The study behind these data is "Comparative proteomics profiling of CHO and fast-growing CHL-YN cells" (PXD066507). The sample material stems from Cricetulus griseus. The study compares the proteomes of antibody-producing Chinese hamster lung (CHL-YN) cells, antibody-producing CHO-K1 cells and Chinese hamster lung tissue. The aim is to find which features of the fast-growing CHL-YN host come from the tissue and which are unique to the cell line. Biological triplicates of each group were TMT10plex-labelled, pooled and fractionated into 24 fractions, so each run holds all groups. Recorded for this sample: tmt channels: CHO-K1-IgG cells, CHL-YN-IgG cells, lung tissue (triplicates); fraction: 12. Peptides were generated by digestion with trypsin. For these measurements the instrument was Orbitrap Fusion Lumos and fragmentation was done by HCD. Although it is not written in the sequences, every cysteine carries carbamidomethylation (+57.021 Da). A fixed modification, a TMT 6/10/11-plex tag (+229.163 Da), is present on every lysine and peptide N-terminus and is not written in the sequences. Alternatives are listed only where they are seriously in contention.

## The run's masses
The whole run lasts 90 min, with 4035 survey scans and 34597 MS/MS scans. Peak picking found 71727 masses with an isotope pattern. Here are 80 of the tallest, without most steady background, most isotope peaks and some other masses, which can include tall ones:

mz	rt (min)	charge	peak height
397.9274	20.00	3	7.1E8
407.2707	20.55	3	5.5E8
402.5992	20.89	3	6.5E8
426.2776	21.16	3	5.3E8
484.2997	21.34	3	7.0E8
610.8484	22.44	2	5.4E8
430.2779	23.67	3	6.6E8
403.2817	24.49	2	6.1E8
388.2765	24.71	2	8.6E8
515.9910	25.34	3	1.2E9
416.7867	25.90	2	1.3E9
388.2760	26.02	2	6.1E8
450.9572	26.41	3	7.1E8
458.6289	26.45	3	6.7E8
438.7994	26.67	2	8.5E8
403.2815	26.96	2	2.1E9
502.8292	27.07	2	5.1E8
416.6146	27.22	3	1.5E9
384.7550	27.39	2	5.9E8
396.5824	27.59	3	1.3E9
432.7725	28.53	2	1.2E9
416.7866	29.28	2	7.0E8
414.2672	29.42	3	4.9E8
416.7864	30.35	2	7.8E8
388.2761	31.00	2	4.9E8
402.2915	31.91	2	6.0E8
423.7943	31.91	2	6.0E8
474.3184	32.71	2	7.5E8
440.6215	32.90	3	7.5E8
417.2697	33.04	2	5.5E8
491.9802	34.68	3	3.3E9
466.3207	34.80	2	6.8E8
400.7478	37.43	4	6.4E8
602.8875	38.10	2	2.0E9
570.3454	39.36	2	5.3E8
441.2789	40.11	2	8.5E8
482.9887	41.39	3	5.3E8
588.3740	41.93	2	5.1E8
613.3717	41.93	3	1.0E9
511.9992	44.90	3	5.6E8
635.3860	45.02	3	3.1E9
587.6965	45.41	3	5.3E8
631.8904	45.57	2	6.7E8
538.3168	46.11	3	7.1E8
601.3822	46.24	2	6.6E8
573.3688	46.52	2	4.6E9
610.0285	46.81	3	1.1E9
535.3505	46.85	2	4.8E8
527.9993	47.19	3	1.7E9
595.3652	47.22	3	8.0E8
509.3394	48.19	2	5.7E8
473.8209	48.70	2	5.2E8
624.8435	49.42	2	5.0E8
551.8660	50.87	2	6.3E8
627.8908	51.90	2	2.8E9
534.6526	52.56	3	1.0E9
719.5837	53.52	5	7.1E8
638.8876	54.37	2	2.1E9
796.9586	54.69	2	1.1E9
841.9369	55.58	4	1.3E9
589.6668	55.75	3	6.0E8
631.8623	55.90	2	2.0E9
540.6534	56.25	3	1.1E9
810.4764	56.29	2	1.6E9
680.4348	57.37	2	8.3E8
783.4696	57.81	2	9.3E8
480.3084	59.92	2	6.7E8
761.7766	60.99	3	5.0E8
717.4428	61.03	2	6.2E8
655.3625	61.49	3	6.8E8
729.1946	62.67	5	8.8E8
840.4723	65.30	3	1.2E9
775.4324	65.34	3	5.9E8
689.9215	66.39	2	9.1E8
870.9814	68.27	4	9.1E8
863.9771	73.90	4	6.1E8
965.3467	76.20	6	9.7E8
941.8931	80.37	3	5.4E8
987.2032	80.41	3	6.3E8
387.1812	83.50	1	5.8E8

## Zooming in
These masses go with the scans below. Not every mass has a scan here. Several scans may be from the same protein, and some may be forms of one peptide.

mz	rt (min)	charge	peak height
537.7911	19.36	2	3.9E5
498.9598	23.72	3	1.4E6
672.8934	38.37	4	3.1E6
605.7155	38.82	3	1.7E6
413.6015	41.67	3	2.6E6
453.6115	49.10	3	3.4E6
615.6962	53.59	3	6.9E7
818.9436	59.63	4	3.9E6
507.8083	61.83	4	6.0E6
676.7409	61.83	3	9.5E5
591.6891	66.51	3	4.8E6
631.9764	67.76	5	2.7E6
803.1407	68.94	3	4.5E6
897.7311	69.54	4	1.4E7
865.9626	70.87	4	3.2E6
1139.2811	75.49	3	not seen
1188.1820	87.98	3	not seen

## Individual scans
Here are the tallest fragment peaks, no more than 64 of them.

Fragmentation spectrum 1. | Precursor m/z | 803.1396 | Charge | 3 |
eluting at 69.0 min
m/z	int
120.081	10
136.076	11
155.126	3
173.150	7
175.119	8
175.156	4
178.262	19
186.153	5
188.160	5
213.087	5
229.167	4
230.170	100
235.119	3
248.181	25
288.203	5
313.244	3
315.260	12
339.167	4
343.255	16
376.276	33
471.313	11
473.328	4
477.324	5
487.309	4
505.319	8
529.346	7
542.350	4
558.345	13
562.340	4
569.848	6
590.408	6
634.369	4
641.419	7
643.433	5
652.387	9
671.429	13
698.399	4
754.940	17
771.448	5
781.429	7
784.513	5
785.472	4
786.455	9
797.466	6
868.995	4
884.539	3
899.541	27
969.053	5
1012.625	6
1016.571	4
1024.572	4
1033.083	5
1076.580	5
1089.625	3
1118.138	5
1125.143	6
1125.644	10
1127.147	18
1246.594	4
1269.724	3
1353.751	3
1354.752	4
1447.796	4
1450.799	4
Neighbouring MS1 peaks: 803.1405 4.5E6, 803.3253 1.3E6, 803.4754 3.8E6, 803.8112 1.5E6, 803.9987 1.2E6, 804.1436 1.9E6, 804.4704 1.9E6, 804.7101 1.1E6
Shortlist:
1) IQSLLDIQEKEFEK [0.99]
Matched peaks: 120.081 = F immonium | 230.170 = cleaved tag | 315.260 = a1 | 343.255 = b1 | 376.276 = y1 | 471.313 = b2 | 487.309 = y2-18 | 505.319 = y2 | 558.345 = b3 | 569.848 = y5^2 | 634.369 = y6^2 | 643.433 = a4 | 652.387 = y3 | 671.429 = b4 | 698.399 = y7^2 | 754.940 = y8^2 | 781.429 = y4 | 784.513 = b5 | 797.466 = precursor-17^3 | 868.995 = y10^2 | 899.541 = b6 | 969.053 = y12^2 | 1012.625 = b7 | 1016.571 = b13^2 | 1024.572 = y13-17^2 | 1033.083 = y13^2 | 1269.724 = b9

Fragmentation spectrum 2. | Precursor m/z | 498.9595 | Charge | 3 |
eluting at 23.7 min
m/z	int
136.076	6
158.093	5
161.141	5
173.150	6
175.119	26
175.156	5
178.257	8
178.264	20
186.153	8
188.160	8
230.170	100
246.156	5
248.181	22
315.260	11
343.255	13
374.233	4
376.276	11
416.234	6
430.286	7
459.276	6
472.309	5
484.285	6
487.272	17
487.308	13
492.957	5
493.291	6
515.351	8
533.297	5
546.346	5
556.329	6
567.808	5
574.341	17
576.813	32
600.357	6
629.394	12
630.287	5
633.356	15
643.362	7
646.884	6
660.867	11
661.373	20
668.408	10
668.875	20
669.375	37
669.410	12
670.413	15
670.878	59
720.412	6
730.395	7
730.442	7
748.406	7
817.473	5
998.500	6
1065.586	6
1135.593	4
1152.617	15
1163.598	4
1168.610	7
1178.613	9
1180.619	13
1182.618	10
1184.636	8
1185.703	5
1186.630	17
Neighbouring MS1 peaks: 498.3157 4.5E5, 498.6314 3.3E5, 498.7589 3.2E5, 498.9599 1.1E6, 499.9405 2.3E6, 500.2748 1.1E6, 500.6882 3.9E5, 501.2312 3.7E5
Shortlist:
1) LSGSSSTNKR [0.99]
Matched peaks: 158.093 = y1-17 | 175.119 = y1 | 230.170 = cleaved tag | 315.260 = a1 | 343.255 = b1 | 374.233 = y4^2 | 430.286 = b2 | 487.308 = b3 | 492.957 = precursor-18^3 | 493.291 = precursor-18^3+i | 515.351 = y2-17 | 533.297 = y8^2 | 546.346 = a4 | 556.329 = b4-18 | 567.808 = y9-18^2 | 574.341 = b4 | 576.813 = y9^2 | 629.394 = y3-17 | 643.362 = b5-18 | 661.373 = b5 | 720.412 = a6 | 730.395 = b6-18 | 730.442 = y4-17 | 748.406 = b6 | 817.473 = y5-17 | 1065.586 = y8 | 1135.593 = y9-17 | 1152.617 = y9

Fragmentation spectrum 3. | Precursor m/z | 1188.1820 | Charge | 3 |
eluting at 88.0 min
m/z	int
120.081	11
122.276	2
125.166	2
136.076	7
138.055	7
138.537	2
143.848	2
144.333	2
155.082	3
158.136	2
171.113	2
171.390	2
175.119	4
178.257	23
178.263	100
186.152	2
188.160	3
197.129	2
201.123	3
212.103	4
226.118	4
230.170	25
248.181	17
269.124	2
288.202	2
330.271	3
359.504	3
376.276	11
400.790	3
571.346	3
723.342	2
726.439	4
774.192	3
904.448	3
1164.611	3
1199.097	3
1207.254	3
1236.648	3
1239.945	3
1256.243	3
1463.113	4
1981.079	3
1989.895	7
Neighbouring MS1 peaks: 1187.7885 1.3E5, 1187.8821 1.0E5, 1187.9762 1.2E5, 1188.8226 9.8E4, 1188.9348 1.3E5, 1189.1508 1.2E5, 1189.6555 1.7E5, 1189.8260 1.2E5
Shortlist: no confident match

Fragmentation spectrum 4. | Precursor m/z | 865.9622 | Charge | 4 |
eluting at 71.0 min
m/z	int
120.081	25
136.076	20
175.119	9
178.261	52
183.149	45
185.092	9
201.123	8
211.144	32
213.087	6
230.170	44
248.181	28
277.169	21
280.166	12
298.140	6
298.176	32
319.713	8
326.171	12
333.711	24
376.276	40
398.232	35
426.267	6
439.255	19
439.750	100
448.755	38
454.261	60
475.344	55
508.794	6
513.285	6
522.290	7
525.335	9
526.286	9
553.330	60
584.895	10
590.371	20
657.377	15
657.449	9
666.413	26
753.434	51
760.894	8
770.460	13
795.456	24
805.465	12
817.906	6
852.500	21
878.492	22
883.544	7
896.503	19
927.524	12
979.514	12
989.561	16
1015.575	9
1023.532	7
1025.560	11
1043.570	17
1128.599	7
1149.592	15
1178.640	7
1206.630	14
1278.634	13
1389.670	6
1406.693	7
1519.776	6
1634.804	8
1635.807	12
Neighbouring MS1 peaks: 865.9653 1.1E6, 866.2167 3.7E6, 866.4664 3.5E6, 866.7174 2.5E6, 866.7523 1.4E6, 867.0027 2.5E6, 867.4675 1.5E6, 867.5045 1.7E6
Shortlist:
1) SHVLETFYPISPIIDLQECHVYDVK [0.99]
Matched peaks: 120.081 = F immonium | 136.076 = Y immonium | 183.149 = int(PI-28) | 185.092 = int(SP) | 201.123 = int(IS) | 211.144 = int(PI) | 230.170 = cleaved tag | 277.169 = b3^2 | 280.166 = int(PIS-18) | 298.176 = int(PIS) | 333.711 = b4^2 | 376.276 = y1 | 398.232 = b5^2 | 426.267 = a2 | 439.255 = int(PIID) | 439.750 = b6-18^2 | 448.755 = b6^2 | 454.261 = b2 | 475.344 = y2 | 513.285 = b7-18^2 | 522.290 = b7^2 | 525.335 = a3 | 553.330 = b3 | 590.371 = y3 | 666.413 = b4 | 753.434 = y4 | 795.456 = b5 | 817.906 = y11^2 | 852.500 = y5 | 878.492 = b6-18 | 896.503 = b6 | 979.514 = y14^2 | 989.561 = y6 | 1015.575 = a7 | 1025.560 = b7-18 | 1043.570 = b7 | 1149.592 = y7 | 1178.640 = a8 | 1206.630 = b8 | 1278.634 = y8 | 1389.670 = y9-17 | 1406.693 = y9 | 1519.776 = y10 | 1634.804 = y11 | 1635.807 = y11+i
Likely interfering peptide: AQVEIITDGEEPAEMIQVLGPKPALK, 4+, precursor 866.75. Ions: 657.377 = b4 | 657.449 = y4 | 770.460 = b5 | 883.544 = b6

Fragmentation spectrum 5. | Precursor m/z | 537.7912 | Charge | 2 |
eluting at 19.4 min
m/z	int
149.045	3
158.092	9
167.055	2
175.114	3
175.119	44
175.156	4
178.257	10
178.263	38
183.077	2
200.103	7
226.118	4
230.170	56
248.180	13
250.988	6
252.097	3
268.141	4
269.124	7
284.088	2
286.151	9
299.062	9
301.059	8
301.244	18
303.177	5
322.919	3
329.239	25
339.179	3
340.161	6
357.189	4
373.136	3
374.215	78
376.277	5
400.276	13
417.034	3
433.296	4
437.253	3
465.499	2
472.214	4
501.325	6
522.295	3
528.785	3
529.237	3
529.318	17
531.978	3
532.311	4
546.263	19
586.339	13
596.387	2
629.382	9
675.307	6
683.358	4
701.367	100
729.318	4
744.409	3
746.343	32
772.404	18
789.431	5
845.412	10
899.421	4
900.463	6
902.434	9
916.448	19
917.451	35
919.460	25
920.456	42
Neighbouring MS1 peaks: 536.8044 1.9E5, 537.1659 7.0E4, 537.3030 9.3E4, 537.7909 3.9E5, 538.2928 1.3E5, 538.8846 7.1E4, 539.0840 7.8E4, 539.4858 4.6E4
Shortlist:
1) VAEGDAQR [0.99]
Matched peaks: 158.092 = y1-17 | 175.119 = y1 | 200.103 = int(AQ) | 230.170 = cleaved tag | 286.151 = y2-17 | 301.244 = a1 | 303.177 = y2 | 329.239 = b1 | 357.189 = y3-17 | 373.136 = int(AEGD) | 374.215 = y3 | 400.276 = b2 | 472.214 = y4-17 | 501.325 = a3 | 528.785 = precursor-18^2 | 529.237 = y5-17 | 529.318 = b3 | 546.263 = y5 | 586.339 = b4 | 675.307 = y6 | 683.358 = b5-18 | 701.367 = b5 | 729.318 = y7-17 | 744.409 = a6 | 746.343 = y7 | 772.404 = b6 | 900.463 = b7

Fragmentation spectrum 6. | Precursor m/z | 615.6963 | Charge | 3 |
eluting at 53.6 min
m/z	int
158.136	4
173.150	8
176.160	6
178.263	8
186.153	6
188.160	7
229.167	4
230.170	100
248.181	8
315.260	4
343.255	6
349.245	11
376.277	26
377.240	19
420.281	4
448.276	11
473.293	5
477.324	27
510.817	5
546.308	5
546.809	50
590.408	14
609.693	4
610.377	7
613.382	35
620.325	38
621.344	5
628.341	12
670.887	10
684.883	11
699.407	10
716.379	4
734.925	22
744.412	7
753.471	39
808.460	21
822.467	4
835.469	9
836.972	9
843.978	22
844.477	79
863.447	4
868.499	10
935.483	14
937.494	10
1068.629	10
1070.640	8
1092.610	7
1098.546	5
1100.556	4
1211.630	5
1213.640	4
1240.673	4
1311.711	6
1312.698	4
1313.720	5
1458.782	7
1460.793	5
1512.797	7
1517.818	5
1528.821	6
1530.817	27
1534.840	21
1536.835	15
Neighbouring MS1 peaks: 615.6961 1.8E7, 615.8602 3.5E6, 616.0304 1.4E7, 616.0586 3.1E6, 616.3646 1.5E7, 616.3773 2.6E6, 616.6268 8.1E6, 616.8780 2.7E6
Shortlist:
1) FAGDKDYLTK [0.99]
Matched peaks: 230.170 = cleaved tag | 349.245 = a1 | 376.277 = y1 | 377.240 = b1 | 420.281 = a2 | 448.276 = b2 | 473.293 = int(DK) | 477.324 = y2 | 546.809 = b6^2 | 590.408 = y3 | 609.693 = precursor-18^3 | 613.382 = y6^2 | 620.325 = b4 | 628.341 = b7^2 | 684.883 = b8^2 | 699.407 = y8^2 | 734.925 = y9^2 | 753.471 = y4 | 868.499 = y5 | 1092.610 = b6

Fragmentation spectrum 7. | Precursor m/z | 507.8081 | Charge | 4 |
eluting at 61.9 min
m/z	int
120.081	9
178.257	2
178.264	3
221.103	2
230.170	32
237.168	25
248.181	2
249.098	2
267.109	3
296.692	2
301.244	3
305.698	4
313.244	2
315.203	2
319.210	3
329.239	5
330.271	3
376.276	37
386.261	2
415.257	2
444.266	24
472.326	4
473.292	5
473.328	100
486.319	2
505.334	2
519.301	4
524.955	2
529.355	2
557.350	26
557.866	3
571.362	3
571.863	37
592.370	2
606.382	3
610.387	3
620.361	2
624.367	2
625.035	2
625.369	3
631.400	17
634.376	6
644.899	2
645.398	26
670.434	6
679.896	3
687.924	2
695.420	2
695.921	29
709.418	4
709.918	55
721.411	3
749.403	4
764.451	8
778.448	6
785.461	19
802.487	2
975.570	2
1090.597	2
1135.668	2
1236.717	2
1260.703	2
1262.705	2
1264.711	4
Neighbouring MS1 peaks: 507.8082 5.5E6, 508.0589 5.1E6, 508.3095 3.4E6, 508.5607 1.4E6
Shortlist:
1) VDLIDKFEHPK [0.99]
Matched peaks: 120.081 = F immonium | 230.170 = cleaved tag | 237.168 = y2^2 | 249.098 = int(EH-18) | 267.109 = int(EH) | 301.244 = a1 | 305.698 = y3^2 | 329.239 = b1 | 376.276 = y1 | 415.257 = y6^3 | 444.266 = b2 | 473.292 = int(DK) | 473.328 = y2 | 505.334 = int(KF) | 519.301 = b9^3 | 529.355 = a3 | 557.350 = b3 | 571.863 = b6^2 | 610.387 = y3 | 620.361 = int(DKF) | 634.376 = int(KFE) | 645.398 = b7^2 | 670.434 = b4 | 679.896 = y7^2 | 709.918 = b8^2 | 749.403 = int(DKFE) | 778.448 = b9^2 | 785.461 = b5

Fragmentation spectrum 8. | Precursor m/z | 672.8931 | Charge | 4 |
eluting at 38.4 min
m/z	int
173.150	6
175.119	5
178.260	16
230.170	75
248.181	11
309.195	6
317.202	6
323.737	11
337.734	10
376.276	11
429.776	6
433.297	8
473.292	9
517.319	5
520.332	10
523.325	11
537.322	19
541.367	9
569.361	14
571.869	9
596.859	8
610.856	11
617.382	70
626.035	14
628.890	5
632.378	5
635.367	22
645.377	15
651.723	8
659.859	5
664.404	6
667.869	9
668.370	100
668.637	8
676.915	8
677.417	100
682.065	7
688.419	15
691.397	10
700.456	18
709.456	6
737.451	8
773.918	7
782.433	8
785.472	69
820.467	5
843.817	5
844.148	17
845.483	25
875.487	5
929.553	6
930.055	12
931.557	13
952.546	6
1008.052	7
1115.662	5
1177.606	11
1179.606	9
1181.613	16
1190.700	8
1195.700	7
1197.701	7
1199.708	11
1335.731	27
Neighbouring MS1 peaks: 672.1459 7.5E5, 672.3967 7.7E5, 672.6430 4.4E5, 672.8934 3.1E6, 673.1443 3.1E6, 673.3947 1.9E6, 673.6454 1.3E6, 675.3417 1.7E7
Shortlist:
1) SKPSSQFDPNKPAPSGK [0.99]
Matched peaks: 230.170 = cleaved tag | 309.195 = y4^2 | 317.202 = b1 | 337.734 = b2^2 | 376.276 = y1 | 429.776 = b4^2 | 433.297 = y2 | 473.292 = b5^2 | 520.332 = y3 | 537.322 = b6^2 | 569.361 = int(PNK) | 571.869 = y7^2 | 610.856 = b7^2 | 617.382 = y4 | 628.890 = y8^2 | 635.367 = b11^3 | 659.859 = b8-17^2 | 668.370 = b8^2 | 668.637 = precursor-17^4 | 677.417 = y9^2 | 688.419 = y5 | 691.397 = b13^3 | 737.451 = int(PNKPA) | 773.918 = b10^2 | 785.472 = y6 | 952.546 = b11^2 | 1008.052 = y15^2 | 1335.731 = b8

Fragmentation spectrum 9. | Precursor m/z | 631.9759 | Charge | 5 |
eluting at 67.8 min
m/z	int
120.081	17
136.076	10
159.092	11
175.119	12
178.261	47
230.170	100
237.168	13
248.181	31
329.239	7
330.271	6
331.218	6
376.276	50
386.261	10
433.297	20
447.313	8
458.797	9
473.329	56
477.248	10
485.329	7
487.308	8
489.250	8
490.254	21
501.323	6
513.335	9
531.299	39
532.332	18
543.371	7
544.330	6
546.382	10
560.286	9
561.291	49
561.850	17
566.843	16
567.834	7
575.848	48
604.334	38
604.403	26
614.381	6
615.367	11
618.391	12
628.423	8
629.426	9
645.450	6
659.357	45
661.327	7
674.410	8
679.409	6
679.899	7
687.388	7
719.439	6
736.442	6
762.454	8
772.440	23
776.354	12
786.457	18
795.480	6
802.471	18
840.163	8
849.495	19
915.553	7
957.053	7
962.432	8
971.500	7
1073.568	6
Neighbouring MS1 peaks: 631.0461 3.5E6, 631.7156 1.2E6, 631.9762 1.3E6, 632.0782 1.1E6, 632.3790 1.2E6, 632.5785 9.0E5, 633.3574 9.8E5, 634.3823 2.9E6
Compared with scan 7, the neutral mass is about 1127.64 Da heavier. Shared peaks include that scan's y1, y2, y2^2 and y7^2.
Shortlist:
1) TVGGDLVEKVDLIDKFEHPK [0.99]
Matched peaks: 120.081 = F immonium | 230.170 = cleaved tag | 237.168 = y2^2 | 331.218 = b1 | 376.276 = y1 | 473.329 = y2 | 487.308 = b3 | 544.330 = b4 | 659.357 = b5 | 679.409 = b9^2 | 679.899 = y7^2 | 719.439 = y12^3 | 736.442 = y8^2 | 762.454 = y13^3 | 772.440 = b6 | 786.457 = b11^2 | 795.480 = y14^3 | 849.495 = b17^3 | 957.053 = b14^2

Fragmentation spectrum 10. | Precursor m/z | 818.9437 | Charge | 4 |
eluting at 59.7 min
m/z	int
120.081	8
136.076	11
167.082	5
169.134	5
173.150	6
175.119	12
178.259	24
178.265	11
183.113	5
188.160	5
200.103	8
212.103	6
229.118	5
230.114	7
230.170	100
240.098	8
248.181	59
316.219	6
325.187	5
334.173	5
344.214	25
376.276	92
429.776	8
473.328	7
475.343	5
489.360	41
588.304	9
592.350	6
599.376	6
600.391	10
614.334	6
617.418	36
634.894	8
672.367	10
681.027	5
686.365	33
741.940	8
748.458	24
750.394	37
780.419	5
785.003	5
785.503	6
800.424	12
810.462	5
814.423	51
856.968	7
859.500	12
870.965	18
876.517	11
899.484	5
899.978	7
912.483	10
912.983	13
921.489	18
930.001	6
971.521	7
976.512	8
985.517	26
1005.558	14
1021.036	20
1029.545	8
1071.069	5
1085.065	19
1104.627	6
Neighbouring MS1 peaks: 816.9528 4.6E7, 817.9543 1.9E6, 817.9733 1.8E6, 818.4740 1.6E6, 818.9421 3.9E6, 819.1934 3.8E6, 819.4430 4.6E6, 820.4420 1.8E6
Shortlist:
1) NPSTNFREPVQQLTQAQVEQMQLK [0.99]
Matched peaks: 120.081 = F immonium | 200.103 = int(QA) | 212.103 = int(TQ-18) | 229.118 = int(VE) | 230.114 = int(TQ) | 230.170 = cleaved tag | 316.219 = a1 | 325.187 = int(PVQ) | 344.214 = b1 | 376.276 = y1 | 489.360 = y2 | 588.304 = b8^2 | 600.391 = y3-17 | 617.418 = y3 | 686.365 = b10^2 | 748.458 = y4 | 750.394 = b11^2 | 814.423 = b12^2 | 870.965 = b13^2 | 876.517 = y5 | 912.483 = b14-18^2 | 912.983 = b14-17^2 | 921.489 = b14^2 | 976.512 = b15-18^2 | 985.517 = b15^2 | 1005.558 = y6 | 1021.036 = b16^2 | 1085.065 = b17^2 | 1104.627 = y7

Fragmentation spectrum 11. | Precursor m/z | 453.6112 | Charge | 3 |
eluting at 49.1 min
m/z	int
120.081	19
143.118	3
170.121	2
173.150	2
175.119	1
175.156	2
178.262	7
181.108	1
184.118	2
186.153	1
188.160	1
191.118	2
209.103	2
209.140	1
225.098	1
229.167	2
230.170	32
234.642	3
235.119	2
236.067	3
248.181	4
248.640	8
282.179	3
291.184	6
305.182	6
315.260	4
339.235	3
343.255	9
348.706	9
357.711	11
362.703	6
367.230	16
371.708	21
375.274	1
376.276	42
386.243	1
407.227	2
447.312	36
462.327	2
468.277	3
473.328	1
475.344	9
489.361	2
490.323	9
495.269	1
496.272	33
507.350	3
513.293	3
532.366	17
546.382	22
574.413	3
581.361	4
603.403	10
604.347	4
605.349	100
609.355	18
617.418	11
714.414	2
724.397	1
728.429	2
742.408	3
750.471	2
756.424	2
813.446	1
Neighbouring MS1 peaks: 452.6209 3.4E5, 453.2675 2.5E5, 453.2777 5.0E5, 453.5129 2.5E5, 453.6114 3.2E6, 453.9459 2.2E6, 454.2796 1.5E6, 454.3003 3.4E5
Shortlist:
1) HELFAGVK [0.98]
Matched peaks: 120.081 = F immonium | 184.118 = b1^2 | 230.170 = cleaved tag | 248.640 = b2^2 | 305.182 = b3^2 | 339.235 = a1 | 367.230 = b1 | 376.276 = y1 | 468.277 = a2 | 475.344 = y2 | 496.272 = b2 | 532.366 = y3 | 581.361 = a3 | 603.403 = y4 | 609.355 = b3 | 728.429 = a4 | 750.471 = y5 | 756.424 = b4

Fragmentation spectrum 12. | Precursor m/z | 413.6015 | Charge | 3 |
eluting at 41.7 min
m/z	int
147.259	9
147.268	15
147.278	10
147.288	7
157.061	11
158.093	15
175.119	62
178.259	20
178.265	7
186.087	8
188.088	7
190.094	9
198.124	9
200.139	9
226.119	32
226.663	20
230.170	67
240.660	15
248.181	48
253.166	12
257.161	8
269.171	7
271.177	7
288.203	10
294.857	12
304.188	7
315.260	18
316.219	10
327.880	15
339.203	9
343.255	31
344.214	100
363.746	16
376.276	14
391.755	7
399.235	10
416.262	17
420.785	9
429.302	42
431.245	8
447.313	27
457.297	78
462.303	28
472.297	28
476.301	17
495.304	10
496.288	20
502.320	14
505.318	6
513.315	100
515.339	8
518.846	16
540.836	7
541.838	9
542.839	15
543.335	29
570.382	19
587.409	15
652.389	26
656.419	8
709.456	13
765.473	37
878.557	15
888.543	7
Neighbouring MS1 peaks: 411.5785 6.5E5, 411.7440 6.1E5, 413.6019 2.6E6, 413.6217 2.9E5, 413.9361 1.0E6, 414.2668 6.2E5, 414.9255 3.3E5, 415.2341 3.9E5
Shortlist:
1) NILRPQLR [0.99]
Matched peaks: 158.093 = y1-17 | 175.119 = y1 | 198.124 = int(PQ-28) | 226.119 = int(PQ) | 230.170 = cleaved tag | 257.161 = y4^2 | 271.177 = y2-17 | 288.203 = y2 | 316.219 = a1 | 339.203 = int(PQL) | 344.214 = b1 | 363.746 = b4^2 | 391.755 = y6^2 | 399.235 = y3-17 | 416.262 = y3 | 429.302 = a2 | 457.297 = b2 | 476.301 = b6^2 | 495.304 = y4-18 | 496.288 = y4-17 | 513.315 = y4 | 570.382 = b3 | 652.389 = y5-17 | 709.456 = b4-17 | 765.473 = y6-17 | 878.557 = y7-17

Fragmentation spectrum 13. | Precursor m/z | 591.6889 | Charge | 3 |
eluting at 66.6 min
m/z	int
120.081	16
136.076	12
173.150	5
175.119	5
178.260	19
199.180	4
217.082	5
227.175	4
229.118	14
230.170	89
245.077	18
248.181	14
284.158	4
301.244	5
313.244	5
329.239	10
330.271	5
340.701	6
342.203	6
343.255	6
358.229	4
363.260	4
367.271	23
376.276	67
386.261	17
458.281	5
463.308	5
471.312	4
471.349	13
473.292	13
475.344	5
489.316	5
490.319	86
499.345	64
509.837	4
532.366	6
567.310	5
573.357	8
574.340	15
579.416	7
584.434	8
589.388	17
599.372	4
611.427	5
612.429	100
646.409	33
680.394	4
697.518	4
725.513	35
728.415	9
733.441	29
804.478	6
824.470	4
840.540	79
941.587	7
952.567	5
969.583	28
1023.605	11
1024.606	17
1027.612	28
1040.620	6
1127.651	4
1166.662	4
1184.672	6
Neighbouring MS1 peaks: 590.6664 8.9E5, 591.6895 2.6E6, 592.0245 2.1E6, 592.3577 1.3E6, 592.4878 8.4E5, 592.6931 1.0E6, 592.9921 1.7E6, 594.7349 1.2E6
Shortlist:
1) VGILLDEASGVNK [0.99]
Matched peaks: 199.180 = int(IL-28) | 217.082 = int(DE-28) | 227.175 = int(IL) | 229.118 = int(LD) | 230.170 = cleaved tag | 245.077 = int(DE) | 301.244 = a1 | 329.239 = b1 | 342.203 = int(LLD) | 376.276 = y1 | 386.261 = b2 | 471.349 = a3 | 473.292 = y2-17 | 490.319 = y2 | 499.345 = b3 | 584.434 = a4 | 589.388 = y3 | 612.429 = b4 | 646.409 = y4 | 697.518 = a5 | 725.513 = b5 | 733.441 = y5 | 804.478 = y6 | 840.540 = b6 | 941.587 = a7 | 969.583 = b7 | 1040.620 = b8 | 1127.651 = b9 | 1166.662 = b10-18 | 1184.672 = b10

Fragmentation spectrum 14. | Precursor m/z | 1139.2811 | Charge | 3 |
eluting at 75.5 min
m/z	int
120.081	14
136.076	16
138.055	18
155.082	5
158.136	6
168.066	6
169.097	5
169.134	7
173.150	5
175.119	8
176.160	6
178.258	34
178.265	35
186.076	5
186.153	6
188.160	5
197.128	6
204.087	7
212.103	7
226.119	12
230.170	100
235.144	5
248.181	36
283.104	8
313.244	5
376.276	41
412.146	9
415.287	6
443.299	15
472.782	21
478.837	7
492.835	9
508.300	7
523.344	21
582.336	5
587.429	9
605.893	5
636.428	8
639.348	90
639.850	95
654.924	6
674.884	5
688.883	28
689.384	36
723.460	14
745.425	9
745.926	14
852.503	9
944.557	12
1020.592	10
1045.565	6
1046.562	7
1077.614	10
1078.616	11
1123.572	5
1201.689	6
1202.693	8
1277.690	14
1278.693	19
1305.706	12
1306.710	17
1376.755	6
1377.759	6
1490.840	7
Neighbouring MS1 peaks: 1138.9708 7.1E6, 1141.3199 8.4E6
Shortlist:
1) KNQDAFDVIITDSSDPMGPAESLFK picked at isotope +3 [0.90]
Matched peaks: 120.081 = F immonium | 226.119 = int(GPA) | 230.170 = cleaved tag | 376.276 = y1 | 472.782 = b4^2 | 508.300 = b5^2 | 523.344 = y2 | 587.429 = b1 | 636.428 = y3 | 639.348 = b7^2 | 639.850 = b7^2+i | 688.883 = b8^2 | 689.384 = b8^2+i | 723.460 = y4 | 745.425 = b9^2 | 745.926 = b9^2+i | 852.503 = y5 | 944.557 = b4 | 1020.592 = y7 | 1077.614 = y8 | 1078.616 = y8+i | 1277.690 = b7 | 1278.693 = b7+i | 1305.706 = y10 | 1306.710 = y10+i | 1376.755 = b8 | 1377.759 = b8+i

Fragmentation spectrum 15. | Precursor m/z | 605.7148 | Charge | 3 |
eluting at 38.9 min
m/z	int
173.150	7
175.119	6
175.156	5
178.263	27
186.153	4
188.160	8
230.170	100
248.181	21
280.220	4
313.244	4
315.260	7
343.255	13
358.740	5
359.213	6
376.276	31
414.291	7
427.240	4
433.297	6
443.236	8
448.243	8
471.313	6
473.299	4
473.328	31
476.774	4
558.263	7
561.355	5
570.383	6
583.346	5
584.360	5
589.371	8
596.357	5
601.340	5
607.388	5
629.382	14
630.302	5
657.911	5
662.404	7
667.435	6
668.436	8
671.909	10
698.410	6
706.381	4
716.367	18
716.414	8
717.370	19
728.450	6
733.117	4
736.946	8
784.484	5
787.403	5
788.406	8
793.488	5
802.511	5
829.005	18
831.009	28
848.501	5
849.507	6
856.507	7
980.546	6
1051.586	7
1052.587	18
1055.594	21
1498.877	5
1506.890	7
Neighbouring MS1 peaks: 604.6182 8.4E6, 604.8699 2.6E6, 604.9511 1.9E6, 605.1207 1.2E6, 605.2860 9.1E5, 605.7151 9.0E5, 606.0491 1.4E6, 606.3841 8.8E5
Shortlist:
1) LASQVQKEPK [0.99]
Matched peaks: 230.170 = cleaved tag | 315.260 = a1 | 343.255 = b1 | 376.276 = y1 | 414.291 = b2 | 471.313 = y4-18^2 | 473.328 = y2 | 584.360 = y3-18 | 607.388 = b7^2 | 629.382 = b4 | 657.911 = y7^2 | 671.909 = b8^2 | 728.450 = b5 | 736.946 = y9^2 | 856.507 = b6

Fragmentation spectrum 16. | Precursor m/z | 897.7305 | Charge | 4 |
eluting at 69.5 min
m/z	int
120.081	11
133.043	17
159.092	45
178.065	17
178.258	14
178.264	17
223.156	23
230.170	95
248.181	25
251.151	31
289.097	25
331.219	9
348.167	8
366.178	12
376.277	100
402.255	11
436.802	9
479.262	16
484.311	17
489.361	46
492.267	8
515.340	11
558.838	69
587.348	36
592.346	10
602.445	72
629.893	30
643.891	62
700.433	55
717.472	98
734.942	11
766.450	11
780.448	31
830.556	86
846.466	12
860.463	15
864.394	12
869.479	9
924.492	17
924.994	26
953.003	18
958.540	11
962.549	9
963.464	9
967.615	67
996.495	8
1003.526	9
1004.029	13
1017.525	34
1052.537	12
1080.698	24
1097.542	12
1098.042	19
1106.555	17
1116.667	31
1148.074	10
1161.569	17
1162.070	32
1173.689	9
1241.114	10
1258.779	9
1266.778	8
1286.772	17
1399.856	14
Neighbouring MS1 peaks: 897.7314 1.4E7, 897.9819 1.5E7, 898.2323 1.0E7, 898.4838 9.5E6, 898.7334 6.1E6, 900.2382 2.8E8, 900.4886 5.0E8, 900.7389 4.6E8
Shortlist:
1) TALKEDGILCCQGECQWLHLDLIK [0.99]
Matched peaks: 133.043 = C(cam) immonium | 159.092 = W immonium | 223.156 = int(LH-28) | 230.170 = cleaved tag | 251.151 = int(LH) | 289.097 = int(CQ) | 331.219 = b1 | 366.178 = int(HLD) | 376.277 = y1 | 402.255 = b2 | 436.802 = b4^2 | 479.262 = int(LHLD) | 484.311 = y6^2 | 489.361 = y2 | 515.340 = b3 | 558.838 = b6^2 | 587.348 = b7^2 | 602.445 = y3 | 643.891 = b8^2 | 700.433 = b9^2 | 717.472 = y4 | 780.448 = b10^2 | 830.556 = y5 | 860.463 = b11^2 | 924.492 = b12^2 | 924.994 = b12^2+i | 953.003 = b13^2 | 967.615 = y6 | 1017.525 = b14^2 | 1080.698 = y7 | 1097.542 = b15^2 | 1098.042 = b15^2+i | 1116.667 = b6 | 1161.569 = b16^2 | 1162.070 = b16^2+i | 1173.689 = b7 | 1258.779 = a8 | 1266.778 = y8 | 1286.772 = b8 | 1399.856 = b9

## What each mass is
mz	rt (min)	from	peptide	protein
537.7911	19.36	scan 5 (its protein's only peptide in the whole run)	VAEGDAQR	Uncharacterized protein (G3IDM6) (rests on one peptide)
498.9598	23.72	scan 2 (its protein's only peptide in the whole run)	LSGSSSTNKR	Supt3h (rests on one peptide)
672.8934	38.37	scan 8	SKPSSQFDPNKPAPSGK	Exosome complex component 10 (A0A061IDI5)
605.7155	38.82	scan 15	LASQVQKEPK	Exosome complex component 10 (A0A061IDI5)
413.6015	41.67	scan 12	NILRPQLR	Exosome complex component 10 (A0A061IDI5)
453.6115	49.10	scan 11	HELFAGVK	Phenylalanine--tRNA ligase, mitochondrial (G3GZ27)
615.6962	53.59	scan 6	FAGDKDYLTK	Protein S100-A10 (A0A061IKI0)
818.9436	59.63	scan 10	NPSTNFREPVQQLTQAQVEQMQLK	Exosome complex component 10 (A0A061IDI5)
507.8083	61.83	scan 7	VDLIDKFEHPK	Phenylalanine--tRNA ligase, mitochondrial (G3GZ27)
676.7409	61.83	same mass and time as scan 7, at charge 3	VDLIDKFEHPK	Phenylalanine--tRNA ligase, mitochondrial (G3GZ27)
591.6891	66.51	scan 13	VGILLDEASGVNK	Exosome complex component 10 (A0A061IDI5)
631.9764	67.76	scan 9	TVGGDLVEKVDLIDKFEHPK	Phenylalanine--tRNA ligase, mitochondrial (G3GZ27)
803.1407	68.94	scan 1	IQSLLDIQEKEFEK	Usp7
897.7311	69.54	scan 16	TALKEDGILCCQGECQWLHLDLIK	Exosome complex component 10 (A0A061IDI5)
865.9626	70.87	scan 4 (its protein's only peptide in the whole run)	SHVLETFYPISPIIDLQECHVYDVK	39S ribosomal protein L37, mitochondrial (G3GTL7) (rests on one peptide)
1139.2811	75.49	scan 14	KNQDAFDVIITDSSDPMGPAESLFK picked at isotope +3	Exosome complex component 10 (A0A061IDI5)
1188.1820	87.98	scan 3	not assigned	-

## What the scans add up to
- Scans 7, 9 and 11: 3 peptides of Phenylalanine--tRNA ligase, mitochondrial (I79_003078, G3GZ27). These scans cover residues 203-210 and 387-406 of its 451 residues.
- Scans 8, 10, 12, 13, 14, 15 and 16: 7 peptides of Exosome complex component 10 (H671_2g6267, A0A061IDI5). These scans cover residues 124-136, 179-186, 726-735, 834-850, 992-1016, 1025-1048 and 1084-1107 of its 1165 residues.